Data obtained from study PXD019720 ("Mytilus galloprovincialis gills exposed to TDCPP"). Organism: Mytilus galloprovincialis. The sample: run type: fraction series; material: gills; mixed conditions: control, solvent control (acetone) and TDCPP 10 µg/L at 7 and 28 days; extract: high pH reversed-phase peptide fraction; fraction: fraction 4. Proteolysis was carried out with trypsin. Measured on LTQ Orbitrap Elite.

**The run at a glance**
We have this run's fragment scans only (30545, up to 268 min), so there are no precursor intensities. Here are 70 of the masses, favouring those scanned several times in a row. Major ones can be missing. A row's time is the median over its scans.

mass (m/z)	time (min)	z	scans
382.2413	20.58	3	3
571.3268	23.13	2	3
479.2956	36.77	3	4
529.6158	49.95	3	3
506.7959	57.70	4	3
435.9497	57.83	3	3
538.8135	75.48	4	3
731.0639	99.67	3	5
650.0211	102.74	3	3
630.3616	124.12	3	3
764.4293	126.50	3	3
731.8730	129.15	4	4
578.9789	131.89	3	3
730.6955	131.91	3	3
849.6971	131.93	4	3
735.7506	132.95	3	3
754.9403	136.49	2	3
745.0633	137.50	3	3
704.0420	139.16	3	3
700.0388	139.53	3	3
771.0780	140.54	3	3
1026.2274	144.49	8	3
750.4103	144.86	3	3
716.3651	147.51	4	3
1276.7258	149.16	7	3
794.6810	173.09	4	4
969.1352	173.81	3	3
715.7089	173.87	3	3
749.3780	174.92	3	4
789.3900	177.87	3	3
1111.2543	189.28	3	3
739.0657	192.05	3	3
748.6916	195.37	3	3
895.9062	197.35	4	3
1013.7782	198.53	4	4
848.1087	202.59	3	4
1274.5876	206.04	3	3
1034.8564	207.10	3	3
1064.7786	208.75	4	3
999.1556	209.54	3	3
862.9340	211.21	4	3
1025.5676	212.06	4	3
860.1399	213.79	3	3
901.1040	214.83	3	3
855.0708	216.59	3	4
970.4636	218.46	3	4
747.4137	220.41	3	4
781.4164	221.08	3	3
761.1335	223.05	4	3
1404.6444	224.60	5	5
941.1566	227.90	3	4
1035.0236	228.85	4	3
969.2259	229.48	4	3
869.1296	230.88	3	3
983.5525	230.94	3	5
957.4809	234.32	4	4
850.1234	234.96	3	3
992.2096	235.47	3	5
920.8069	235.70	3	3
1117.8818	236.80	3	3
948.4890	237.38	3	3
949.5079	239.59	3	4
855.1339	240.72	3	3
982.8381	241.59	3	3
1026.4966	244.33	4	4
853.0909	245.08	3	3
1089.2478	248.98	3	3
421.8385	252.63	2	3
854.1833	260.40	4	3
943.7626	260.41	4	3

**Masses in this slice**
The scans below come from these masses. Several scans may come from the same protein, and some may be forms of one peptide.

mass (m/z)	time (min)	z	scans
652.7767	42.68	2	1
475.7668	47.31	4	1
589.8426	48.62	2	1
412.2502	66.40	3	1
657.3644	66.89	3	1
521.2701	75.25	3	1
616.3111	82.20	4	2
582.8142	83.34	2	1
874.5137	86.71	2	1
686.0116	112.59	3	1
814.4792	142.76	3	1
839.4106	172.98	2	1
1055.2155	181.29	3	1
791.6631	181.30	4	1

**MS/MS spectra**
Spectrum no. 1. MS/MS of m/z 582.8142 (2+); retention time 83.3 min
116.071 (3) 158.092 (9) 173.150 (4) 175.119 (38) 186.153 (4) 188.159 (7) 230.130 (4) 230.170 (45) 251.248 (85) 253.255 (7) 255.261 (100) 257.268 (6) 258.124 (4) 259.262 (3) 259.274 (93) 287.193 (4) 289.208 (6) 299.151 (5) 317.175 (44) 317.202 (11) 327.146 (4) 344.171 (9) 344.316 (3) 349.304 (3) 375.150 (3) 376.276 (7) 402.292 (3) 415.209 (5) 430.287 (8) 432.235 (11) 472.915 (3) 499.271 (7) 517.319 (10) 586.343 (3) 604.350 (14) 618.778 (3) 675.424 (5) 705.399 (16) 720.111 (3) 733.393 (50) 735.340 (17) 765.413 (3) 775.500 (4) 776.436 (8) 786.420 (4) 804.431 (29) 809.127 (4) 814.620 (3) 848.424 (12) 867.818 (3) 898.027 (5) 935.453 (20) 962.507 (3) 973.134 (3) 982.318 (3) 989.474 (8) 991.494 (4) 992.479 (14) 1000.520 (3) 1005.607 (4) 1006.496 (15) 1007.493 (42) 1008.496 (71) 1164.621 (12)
Explained peaks: b(5) at 733.393 | intact tag at 230.170 | y(1) at 175.119 | b(6) at 804.431 | y(6) at 735.340 | a(5) at 705.399 | b(4) at 604.350 | parent at 1164.621 | y(7) at 848.424 | y(3) at 432.235 | b(1) at 317.202 | b(3) at 517.319 | y(1)-NH3 at 158.092 | y(2)-NH3 at 344.171 | a(6) at 776.436 | b(2) at 430.287 | a(1) at 289.208 | y(3)-NH3 at 415.209 | b(6)-H2O at 786.420 | a(2) at 402.292 | internal SSEA at 375.150 | b(4)-H2O at 586.343
Match: [+229.1629]-SISSEAWR
Confidence: very high
From: TEPP protein (MGAL_10B057165, A0A8B6EWV8)

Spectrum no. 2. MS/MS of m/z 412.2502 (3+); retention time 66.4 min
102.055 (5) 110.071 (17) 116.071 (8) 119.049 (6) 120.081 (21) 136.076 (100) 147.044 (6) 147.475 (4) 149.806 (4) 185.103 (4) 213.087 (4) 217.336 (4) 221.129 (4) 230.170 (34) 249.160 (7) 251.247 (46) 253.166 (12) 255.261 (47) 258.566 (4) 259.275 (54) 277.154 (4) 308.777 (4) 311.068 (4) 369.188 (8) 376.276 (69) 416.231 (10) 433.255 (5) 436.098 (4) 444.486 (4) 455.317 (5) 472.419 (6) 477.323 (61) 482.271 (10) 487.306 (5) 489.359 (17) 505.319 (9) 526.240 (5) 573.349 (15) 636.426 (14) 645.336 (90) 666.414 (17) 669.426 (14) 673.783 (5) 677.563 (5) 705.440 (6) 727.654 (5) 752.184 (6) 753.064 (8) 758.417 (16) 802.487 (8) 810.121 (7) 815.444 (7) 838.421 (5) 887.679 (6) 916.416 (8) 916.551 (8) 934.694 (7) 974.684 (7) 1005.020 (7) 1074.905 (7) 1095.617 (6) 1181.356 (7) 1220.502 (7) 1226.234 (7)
Explained peaks: Imm-Y at 136.076 | b(5) at 645.336 | y(1) at 376.276 | y(2) at 477.323 | intact tag at 230.170 | b(6) at 758.417 | internal LRPD at 482.271 | b(3)-NH3 at 416.231 | internal RPD at 369.188 | y(5) at 802.487 | a(2) at 249.160 | y(4) at 705.440 | b(3) at 433.255 | internal PD at 213.087 | b(2) at 277.154
Match: YLRPDITK[+229.1629]
Confidence: very high
From: TEPP protein (MGAL_10B057165, A0A8B6EWV8)

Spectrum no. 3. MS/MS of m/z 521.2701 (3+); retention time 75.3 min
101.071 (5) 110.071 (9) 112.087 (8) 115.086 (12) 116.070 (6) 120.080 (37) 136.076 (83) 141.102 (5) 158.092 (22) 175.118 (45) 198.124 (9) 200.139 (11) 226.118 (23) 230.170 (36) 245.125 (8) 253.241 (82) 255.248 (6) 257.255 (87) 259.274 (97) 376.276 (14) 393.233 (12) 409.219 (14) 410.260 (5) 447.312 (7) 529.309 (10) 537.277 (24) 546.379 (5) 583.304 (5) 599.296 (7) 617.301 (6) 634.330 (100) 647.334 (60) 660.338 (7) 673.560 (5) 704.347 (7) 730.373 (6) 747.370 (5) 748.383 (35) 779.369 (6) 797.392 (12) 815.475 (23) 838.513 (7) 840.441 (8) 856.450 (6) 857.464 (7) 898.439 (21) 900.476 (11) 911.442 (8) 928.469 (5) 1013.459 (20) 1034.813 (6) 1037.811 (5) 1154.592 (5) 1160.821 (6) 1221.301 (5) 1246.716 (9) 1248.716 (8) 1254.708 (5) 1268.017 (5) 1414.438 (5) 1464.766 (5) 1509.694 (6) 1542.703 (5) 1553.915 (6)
Explained peaks: y(5) at 634.330 | Imm-Y at 136.076 | b(3)-NH3 at 647.334 | y(1) at 175.118 | Imm-F at 120.080 | intact tag at 230.170 | b(4)-NH3 at 748.383 | y(4) at 537.277 | internal PQ at 226.118 | y(1)-NH3 at 158.092 | y(7) at 898.439 | y(8) at 1013.459 | y(3) at 409.219 | y(6) at 797.392 | b(1) at 393.233 | a(5) at 900.476 | internal PQ-CO at 198.124 | Imm-R-NH3 at 112.087 | b(5)-NH3 at 911.442 | y(2)-NH3 at 245.125 | y(5)-NH3 at 617.301 | b(5) at 928.469 | Imm-Q at 101.071
Match: [+229.1629]-YRDTYPQFSR
Confidence: very high
From: TEPP protein (MGAL_10B057165, A0A8B6EWV8)

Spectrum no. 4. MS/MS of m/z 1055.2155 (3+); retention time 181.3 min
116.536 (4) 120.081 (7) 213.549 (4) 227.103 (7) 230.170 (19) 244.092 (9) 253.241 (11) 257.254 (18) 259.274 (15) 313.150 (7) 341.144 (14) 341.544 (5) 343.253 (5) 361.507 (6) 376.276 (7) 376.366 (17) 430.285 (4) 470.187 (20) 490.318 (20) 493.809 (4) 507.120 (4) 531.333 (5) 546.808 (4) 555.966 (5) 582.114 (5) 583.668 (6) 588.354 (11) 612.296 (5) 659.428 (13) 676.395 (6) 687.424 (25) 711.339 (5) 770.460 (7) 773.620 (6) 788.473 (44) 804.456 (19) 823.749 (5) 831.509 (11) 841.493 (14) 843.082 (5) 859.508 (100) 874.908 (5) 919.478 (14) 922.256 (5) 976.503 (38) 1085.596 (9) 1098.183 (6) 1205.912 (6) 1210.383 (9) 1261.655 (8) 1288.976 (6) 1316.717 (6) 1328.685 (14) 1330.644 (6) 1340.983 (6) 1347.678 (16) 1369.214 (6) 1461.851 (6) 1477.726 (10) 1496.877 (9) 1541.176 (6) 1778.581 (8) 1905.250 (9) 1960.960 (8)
Explained peaks: b(7) at 859.508 | b(6) at 788.473 | y(6) at 976.503 | b(5) at 687.424 | internal PENE at 470.187 | y(2) at 490.318 | y(4) at 804.456 | intact tag at 230.170 | y(10) at 1347.678 | b(11) at 1328.685 | y(5) at 919.478 | b(7)-H2O at 841.493 | internal PEN at 341.144 | a(5) at 659.428 | b(4) at 588.354 | a(7) at 831.509 | b(9) at 1085.596 | internal EN at 244.092 | b(6)-H2O at 770.460 | y(1) at 376.276 | Imm-F at 120.081 | internal PE at 227.103 | y(3) at 676.395 | b(3) at 531.333 | b(1) at 343.253 | b(2) at 430.285
Match: [+229.1629]-ISTGVTAPENEVFIESGNLGDQWNK[+229.1629]
Confidence: very high
From: Uncharacterized protein (MGAL_10B013252, A0A8B6GPB5)

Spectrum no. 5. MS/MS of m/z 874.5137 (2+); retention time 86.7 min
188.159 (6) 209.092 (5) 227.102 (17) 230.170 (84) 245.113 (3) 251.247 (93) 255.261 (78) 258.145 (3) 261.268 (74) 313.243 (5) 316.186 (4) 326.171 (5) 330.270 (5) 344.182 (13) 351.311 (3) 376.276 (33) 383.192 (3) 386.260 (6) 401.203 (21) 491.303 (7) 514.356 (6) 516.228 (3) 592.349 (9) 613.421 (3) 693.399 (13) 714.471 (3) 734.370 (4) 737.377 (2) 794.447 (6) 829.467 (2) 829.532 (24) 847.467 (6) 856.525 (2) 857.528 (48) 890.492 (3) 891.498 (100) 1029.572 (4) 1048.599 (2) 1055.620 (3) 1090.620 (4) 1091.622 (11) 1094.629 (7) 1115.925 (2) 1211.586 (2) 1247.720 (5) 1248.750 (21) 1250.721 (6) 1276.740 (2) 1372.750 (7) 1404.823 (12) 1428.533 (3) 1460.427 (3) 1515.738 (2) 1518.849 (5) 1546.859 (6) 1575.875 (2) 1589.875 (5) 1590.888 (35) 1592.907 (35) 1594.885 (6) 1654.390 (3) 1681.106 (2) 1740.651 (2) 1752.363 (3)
Explained peaks: y(6) at 891.498 | intact tag at 230.170 | b(6) at 857.528 | y(1) at 376.276 | a(6) at 829.532 | b(4) at 401.203 | y(7) at 1248.750 | b(2)-H2O at 227.102 | y(4) at 693.399 | b(3) at 344.182 | y(3) at 592.349 | y(2) at 491.303 | b(11) at 1372.750 | internal GVK[+229.1629] at 514.356 | y(5) at 794.447 | b(3)-H2O at 326.171 | a(3) at 316.186 | b(8) at 1055.620 | internal TVG at 258.145 | b(4)-H2O at 383.192 | internal PTTTD at 516.228 | internal VGVK[+229.1629] at 613.421 | b(2) at 245.113
Match: [+42.0106]-TTVGVK[+229.1629]PTTTDK[+229.1629]
Confidence: very high
From: TEPP protein (MGAL_10B057165, A0A8B6EWV8)

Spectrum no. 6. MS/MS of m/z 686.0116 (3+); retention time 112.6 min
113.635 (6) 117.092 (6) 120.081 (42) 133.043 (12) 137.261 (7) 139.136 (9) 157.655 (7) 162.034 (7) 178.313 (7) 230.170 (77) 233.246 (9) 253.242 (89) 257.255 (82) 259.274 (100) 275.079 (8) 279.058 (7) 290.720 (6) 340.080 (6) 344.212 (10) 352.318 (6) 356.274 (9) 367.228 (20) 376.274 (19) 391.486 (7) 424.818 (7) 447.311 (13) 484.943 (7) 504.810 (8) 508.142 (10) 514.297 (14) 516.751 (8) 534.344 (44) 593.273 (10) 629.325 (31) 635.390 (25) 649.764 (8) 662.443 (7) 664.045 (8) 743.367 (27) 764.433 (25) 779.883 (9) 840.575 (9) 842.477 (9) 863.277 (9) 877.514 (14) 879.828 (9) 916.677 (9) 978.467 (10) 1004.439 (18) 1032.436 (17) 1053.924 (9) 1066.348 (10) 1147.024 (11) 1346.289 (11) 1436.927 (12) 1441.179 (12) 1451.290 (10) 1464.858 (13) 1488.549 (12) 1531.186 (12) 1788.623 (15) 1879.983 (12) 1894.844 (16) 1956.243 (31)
Explained peaks: intact tag at 230.170 | y(3) at 534.344 | Imm-F at 120.081 | b(3) at 629.325 | b(4) at 743.367 | y(5) at 764.433 | y(4) at 635.390 | b(1) at 367.228 | y(1) at 376.274 | a(6) at 1004.439 | b(6) at 1032.436 | y(6) at 877.514 | b(2) at 514.297 | y(2) at 447.311 | Imm-C(cam) at 133.043
Match: [+229.1629]-HFN[+0.9840]NC[+57.0215]EFLETSAK[+229.1629]
Confidence: high
From: small monomeric GTPase (MGAL_10B039027, A0A8B6HJD2)

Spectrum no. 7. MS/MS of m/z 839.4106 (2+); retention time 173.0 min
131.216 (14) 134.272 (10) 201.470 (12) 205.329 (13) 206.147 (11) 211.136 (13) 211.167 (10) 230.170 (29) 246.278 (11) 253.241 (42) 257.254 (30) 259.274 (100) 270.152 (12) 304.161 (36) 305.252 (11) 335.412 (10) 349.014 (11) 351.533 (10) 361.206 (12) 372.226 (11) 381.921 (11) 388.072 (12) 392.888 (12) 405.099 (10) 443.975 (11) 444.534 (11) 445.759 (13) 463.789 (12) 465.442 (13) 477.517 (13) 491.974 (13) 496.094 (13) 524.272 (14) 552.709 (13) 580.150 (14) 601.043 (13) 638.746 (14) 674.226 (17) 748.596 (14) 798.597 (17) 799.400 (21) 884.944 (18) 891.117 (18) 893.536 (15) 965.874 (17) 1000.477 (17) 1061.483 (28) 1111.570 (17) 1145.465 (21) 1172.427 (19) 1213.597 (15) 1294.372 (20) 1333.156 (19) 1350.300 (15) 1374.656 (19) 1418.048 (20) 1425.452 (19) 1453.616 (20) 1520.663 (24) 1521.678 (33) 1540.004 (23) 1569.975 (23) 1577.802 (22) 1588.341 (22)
Explained peaks: y(2) at 304.161 | intact tag at 230.170 | b(6) at 1061.483 | b(4) at 799.400 | b(9) at 1374.656 | b(2) at 524.272 | b(1) at 361.206
Match: [+229.1629]-MYFQFDVVDER
Confidence: moderate
From: Alpha-D-galactose-binding lectin (B3EWR1), if the peptide is right

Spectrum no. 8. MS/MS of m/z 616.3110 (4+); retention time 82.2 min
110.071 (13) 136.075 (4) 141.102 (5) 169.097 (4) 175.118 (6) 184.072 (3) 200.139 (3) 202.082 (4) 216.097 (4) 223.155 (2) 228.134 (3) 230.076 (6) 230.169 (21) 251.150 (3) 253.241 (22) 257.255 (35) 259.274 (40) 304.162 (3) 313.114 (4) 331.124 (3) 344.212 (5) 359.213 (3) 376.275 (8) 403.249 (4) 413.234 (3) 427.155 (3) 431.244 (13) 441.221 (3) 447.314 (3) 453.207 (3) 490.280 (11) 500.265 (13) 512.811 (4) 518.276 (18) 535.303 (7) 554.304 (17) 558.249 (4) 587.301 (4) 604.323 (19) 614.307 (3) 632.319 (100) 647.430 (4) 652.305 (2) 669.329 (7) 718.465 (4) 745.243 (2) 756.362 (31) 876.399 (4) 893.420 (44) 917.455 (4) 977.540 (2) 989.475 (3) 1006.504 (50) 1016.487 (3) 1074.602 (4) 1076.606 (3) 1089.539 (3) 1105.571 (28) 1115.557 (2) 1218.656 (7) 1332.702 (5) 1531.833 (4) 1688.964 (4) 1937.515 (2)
Explained peaks: b(5) at 632.319 | y(8) at 1006.504 | y(7) at 893.420 | y(6) at 756.362 | y(9) at 1105.571 | intact tag at 230.169 | a(5) at 604.323 | b(4) at 518.276 | y(4) at 554.304 | b(4)-H2O at 500.265 | Imm-H at 110.071 | b(3) at 431.244 | a(4) at 490.280 | y(5) at 669.329 | y(10) at 1218.656 | internal ND at 230.076 | y(1) at 175.118 | internal PA-CO at 141.102 | y(11) at 1332.702 | b(2) at 344.212 | internal TN at 216.097 | internal NDT-H2O at 313.114 | internal PA at 169.097 | y(7)-NH3 at 876.399 | internal SN at 202.082 | a(3) at 403.249 | b(5)-H2O at 614.307 | internal LHSD at 453.207 | y(3) at 441.221 | internal NDT at 331.124 | y(8)-NH3 at 989.475 | internal LH at 251.150 | internal NL-CO at 200.139 | internal NL at 228.134 | y(2) at 304.162 | internal SN-H2O at 184.072 | y(18)²⁺ at 1016.487 | b(3)-H2O at 413.234 | internal LH-CO at 223.155 | y(5)-NH3 at 652.305
Match: [+229.1629]-GGSSNPANDTNLVLHSDIHER
Confidence: very high
From: Alpha-D-galactose-binding lectin (B3EWR1)

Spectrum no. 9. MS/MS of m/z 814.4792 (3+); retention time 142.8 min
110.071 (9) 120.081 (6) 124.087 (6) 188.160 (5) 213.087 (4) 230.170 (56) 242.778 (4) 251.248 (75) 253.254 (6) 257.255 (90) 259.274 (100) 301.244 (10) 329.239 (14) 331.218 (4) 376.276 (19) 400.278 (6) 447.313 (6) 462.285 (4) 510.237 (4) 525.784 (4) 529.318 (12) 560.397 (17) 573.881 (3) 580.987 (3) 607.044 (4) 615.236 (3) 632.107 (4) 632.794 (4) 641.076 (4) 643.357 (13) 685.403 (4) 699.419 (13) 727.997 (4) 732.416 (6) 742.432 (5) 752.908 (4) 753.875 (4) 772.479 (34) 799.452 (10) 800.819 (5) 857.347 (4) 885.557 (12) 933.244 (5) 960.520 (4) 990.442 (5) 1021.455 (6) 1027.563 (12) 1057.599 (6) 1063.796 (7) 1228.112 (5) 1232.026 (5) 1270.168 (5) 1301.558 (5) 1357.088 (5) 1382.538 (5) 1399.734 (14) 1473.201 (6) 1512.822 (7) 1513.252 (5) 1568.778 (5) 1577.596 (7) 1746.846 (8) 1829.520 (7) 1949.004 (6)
Explained peaks: intact tag at 230.170 | y(5) at 772.479 | y(1) at 376.276 | y(3) at 560.397 | b(1) at 329.239 | b(4) at 643.357 | y(9)-NH3²⁺ at 699.419 | b(3) at 529.318 | y(6) at 885.557 | b(8) at 1027.563 | b(6) at 799.452 | a(1) at 301.244 | y(2) at 447.313 | b(2) at 400.278 | y(8) at 1057.599 | b(5) at 742.432
Match: [+229.1629]-VAENVGIDK[+229.1629]GDIPDLAK[+229.1629]
Confidence: very high
From: Phosphatidylinositol-binding clathrin assembly protein (MGAL_10B021994, A0A8B6DG25)

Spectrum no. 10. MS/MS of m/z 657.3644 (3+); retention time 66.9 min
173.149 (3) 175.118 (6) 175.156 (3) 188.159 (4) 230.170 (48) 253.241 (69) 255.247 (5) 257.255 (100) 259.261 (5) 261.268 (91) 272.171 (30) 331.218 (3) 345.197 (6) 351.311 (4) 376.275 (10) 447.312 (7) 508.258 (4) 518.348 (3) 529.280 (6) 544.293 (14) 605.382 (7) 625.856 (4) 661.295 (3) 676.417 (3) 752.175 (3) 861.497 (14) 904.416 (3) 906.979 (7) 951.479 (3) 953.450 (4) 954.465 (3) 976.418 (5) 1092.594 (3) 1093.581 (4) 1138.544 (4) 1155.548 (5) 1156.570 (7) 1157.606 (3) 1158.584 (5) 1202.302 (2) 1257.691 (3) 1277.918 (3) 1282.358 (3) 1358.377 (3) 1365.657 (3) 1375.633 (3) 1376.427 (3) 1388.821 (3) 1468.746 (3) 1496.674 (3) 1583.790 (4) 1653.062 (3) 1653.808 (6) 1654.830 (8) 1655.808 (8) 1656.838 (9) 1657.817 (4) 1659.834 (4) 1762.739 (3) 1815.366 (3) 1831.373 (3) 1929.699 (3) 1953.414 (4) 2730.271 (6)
Explained peaks: intact tag at 230.170 | y(8) at 861.497 | y(1) at 376.275 | y(2) at 447.312 | y(4) at 605.382 | b(1) at 345.197 | b(2) at 508.258 | y(5) at 676.417 | y(3) at 518.348
Match: [+229.1629]-DYK[+229.1629]EN[+0.9840]GGAASAAK[+229.1629]
Confidence: high
From: High mobility group protein B1 (MGAL_10B052836, A0A8B6BX65)

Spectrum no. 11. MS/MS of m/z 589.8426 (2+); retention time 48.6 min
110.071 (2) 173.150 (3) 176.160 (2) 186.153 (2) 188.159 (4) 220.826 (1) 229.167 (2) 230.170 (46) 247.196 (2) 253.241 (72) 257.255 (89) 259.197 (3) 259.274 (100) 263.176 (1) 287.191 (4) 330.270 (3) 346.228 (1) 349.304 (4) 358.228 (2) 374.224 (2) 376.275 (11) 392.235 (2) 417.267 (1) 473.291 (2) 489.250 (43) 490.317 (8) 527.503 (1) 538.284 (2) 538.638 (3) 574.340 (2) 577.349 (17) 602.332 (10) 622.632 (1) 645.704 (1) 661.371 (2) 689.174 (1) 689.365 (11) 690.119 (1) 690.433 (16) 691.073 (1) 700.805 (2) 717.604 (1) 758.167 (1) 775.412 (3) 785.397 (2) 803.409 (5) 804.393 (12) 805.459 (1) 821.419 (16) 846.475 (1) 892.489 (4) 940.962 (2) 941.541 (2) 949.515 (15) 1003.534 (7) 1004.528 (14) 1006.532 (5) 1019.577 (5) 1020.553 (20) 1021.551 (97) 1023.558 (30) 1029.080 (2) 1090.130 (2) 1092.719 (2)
Explained peaks: intact tag at 230.170 | b(3) at 489.250 | y(3) at 577.349 | y(4) at 690.433 | y(1) at 376.275 | b(5) at 689.365 | b(4) at 602.332 | y(2) at 490.317 | b(6) at 803.409 | y(6) at 892.489 | b(1) at 287.191 | a(6) at 775.412 | a(1) at 259.197 | y(2)-NH3 at 473.291 | a(5) at 661.371 | b(2) at 374.224 | b(6)-H2O at 785.397 | a(4) at 574.340 | y(5) at 805.459 | a(2) at 346.228
Match: [+229.1629]-GSDISNK[+229.1629]
Confidence: very high
From: High mobility group protein B1 (MGAL_10B052836, A0A8B6BX65)

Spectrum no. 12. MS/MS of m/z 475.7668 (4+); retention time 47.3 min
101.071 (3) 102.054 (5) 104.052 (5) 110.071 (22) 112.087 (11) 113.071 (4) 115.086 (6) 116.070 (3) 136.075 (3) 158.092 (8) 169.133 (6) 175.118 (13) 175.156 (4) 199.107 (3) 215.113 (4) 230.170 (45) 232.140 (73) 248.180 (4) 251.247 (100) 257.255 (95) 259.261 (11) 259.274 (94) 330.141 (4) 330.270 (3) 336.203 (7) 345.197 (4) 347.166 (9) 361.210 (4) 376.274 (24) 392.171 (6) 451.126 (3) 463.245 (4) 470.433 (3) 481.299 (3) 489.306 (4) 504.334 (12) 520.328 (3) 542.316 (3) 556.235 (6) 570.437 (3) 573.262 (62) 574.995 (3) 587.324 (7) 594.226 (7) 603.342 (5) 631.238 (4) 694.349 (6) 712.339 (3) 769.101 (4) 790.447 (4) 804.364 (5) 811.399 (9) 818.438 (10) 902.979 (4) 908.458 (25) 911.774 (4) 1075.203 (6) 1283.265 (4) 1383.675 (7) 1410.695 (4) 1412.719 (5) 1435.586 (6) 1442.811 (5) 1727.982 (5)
Explained peaks: y(2) at 232.140 | y(5) at 573.262 | intact tag at 230.170 | y(8)-NH3 at 908.458 | y(1) at 175.118 | Imm-R-NH3 at 112.087 | y(3) at 347.166 | y(7)-NH3 at 811.399 | y(1)-NH3 at 158.092 | internal PVRPED at 694.349 | y(5)-NH3 at 556.235 | Imm-E at 102.054 | Imm-M at 104.052 | b(1) at 361.210 | y(2)-NH3 at 215.113 | y(3)-NH3 at 330.141 | y(8)²⁺ at 463.245 | Imm-Q at 101.071 | y(6)-NH3 at 712.339
Match: [+229.1629]-MK[+229.1629]QEPVRPEDGR
Confidence: very high
From: Ras homolog gene family, member A (MGAL_10B023051, A0A8B6BV11)

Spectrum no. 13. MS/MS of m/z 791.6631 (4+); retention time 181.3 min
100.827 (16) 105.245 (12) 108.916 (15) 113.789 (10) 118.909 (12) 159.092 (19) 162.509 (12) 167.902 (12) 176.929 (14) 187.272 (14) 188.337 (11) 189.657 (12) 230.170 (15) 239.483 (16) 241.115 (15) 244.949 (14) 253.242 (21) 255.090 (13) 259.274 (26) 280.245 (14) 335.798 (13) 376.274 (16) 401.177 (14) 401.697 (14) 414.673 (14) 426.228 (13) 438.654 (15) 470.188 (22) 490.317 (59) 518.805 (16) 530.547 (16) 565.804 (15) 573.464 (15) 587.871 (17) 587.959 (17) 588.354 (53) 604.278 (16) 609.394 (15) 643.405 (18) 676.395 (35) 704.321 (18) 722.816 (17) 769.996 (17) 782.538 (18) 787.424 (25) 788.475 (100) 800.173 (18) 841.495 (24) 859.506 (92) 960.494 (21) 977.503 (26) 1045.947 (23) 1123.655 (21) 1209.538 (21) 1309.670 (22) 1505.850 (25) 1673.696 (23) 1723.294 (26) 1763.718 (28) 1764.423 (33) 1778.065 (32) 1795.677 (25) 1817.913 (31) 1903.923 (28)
The same neutral mass as scan 4, at another charge and at about the same time. Recurring here: that scan's b(4), b(6), b(7), y(1), y(2) and y(3).
Explained peaks: b(6) at 788.475 | b(7) at 859.506 | y(2) at 490.317 | b(4) at 588.354 | y(3) at 676.395 | y(4)-NH3 at 787.424 | b(7)-H2O at 841.495 | internal PENE at 470.188 | Imm-W at 159.092 | y(1) at 376.274 | intact tag at 230.170
Match: [+229.1629]-ISTGVTAPENEVFIESGNLGDQWNK[+229.1629]
Confidence: high
From: Uncharacterized protein (MGAL_10B013252, A0A8B6GPB5)

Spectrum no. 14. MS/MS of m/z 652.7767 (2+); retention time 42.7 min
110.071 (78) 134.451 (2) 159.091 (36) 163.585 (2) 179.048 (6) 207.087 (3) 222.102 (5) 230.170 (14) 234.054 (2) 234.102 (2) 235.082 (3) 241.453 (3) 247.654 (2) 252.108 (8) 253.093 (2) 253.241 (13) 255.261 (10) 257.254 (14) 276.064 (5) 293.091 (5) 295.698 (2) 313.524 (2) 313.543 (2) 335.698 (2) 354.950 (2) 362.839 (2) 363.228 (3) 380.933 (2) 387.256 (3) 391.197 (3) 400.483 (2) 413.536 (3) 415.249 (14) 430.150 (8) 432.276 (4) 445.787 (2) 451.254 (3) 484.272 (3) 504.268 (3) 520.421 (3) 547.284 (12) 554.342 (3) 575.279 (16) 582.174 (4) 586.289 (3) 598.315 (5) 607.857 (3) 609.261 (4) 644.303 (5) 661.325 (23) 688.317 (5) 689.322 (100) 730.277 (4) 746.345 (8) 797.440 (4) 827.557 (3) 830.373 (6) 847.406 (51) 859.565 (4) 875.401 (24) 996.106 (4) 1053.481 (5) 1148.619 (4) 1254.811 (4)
Explained peaks: b(4) at 689.322 | Imm-H at 110.071 | a(5) at 847.406 | Imm-W at 159.091 | b(5) at 875.401 | a(4) at 661.325 | b(3) at 575.279 | intact tag at 230.170 | b(2) at 415.249 | a(3) at 547.284 | internal HN at 252.108 | y(3) at 430.150 | y(1) at 179.048 | y(2) at 293.091 | y(2)-NH3 at 276.064 | y(5) at 730.277 | a(2) at 387.256
Match: [+229.1629]-GQC[+57.0215]NWHNC[+57.0215]
Confidence: high
From: NTR domain-containing protein (MGAL_10B092205A, A0A8B6BPL4)

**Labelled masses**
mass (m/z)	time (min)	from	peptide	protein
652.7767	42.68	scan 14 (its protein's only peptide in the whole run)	[+229.1629]-GQC[+57.0215]NWHNC[+57.0215]	NTR domain-containing protein (A0A8B6BPL4) (rests on one peptide)
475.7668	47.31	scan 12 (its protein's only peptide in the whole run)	[+229.1629]-MK[+229.1629]QEPVRPEDGR	Ras homolog gene family, member A (A0A8B6BV11) (rests on one peptide)
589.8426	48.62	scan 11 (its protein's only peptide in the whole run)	[+229.1629]-GSDISNK[+229.1629]	High mobility group protein B1 (A0A8B6BX65) (rests on one peptide)
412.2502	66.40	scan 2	YLRPDITK[+229.1629]	TEPP protein (A0A8B6EWV8)
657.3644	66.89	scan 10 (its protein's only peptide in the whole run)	[+229.1629]-DYK[+229.1629]EN[+0.9840]GGAASAAK[+229.1629]	High mobility group protein B1 (A0A8B6BX65) (rests on one peptide)
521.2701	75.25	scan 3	[+229.1629]-YRDTYPQFSR	TEPP protein (A0A8B6EWV8)
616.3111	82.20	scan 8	[+229.1629]-GGSSNPANDTNLVLHSDIHER	Alpha-D-galactose-binding lectin (B3EWR1)
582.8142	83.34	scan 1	[+229.1629]-SISSEAWR	TEPP protein (A0A8B6EWV8)
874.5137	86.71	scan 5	[+42.0106]-TTVGVK[+229.1629]PTTTDK[+229.1629]	TEPP protein (A0A8B6EWV8)
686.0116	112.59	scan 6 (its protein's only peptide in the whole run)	[+229.1629]-HFN[+0.9840]NC[+57.0215]EFLETSAK[+229.1629]	small monomeric GTPase (A0A8B6HJD2) (rests on one peptide)
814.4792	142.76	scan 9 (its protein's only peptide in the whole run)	[+229.1629]-VAENVGIDK[+229.1629]GDIPDLAK[+229.1629]	Phosphatidylinositol-binding clathrin assembly protein (A0A8B6DG25) (rests on one peptide)
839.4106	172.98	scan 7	[+229.1629]-MYFQFDVVDER (uncertain)	Alpha-D-galactose-binding lectin (B3EWR1), if the peptide is right
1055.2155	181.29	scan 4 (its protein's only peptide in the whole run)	[+229.1629]-ISTGVTAPENEVFIESGNLGDQWNK[+229.1629]	Uncharacterized protein (A0A8B6GPB5) (rests on one peptide)
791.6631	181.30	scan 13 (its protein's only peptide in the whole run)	[+229.1629]-ISTGVTAPENEVFIESGNLGDQWNK[+229.1629]	Uncharacterized protein (A0A8B6GPB5) (rests on one peptide)

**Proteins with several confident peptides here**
- Scans 1, 2, 3 and 5: 4 peptides of TEPP protein (MGAL_10B057165, A0A8B6EWV8). These scans cover residues 2-13, 154-161 and 189-206 of its 206 residues.
- Scans 10 and 11: 2 peptides of High mobility group protein B1 (MGAL_10B052836, A0A8B6BX65). These scans cover residues 115-121 and 159-171 of its 206 residues.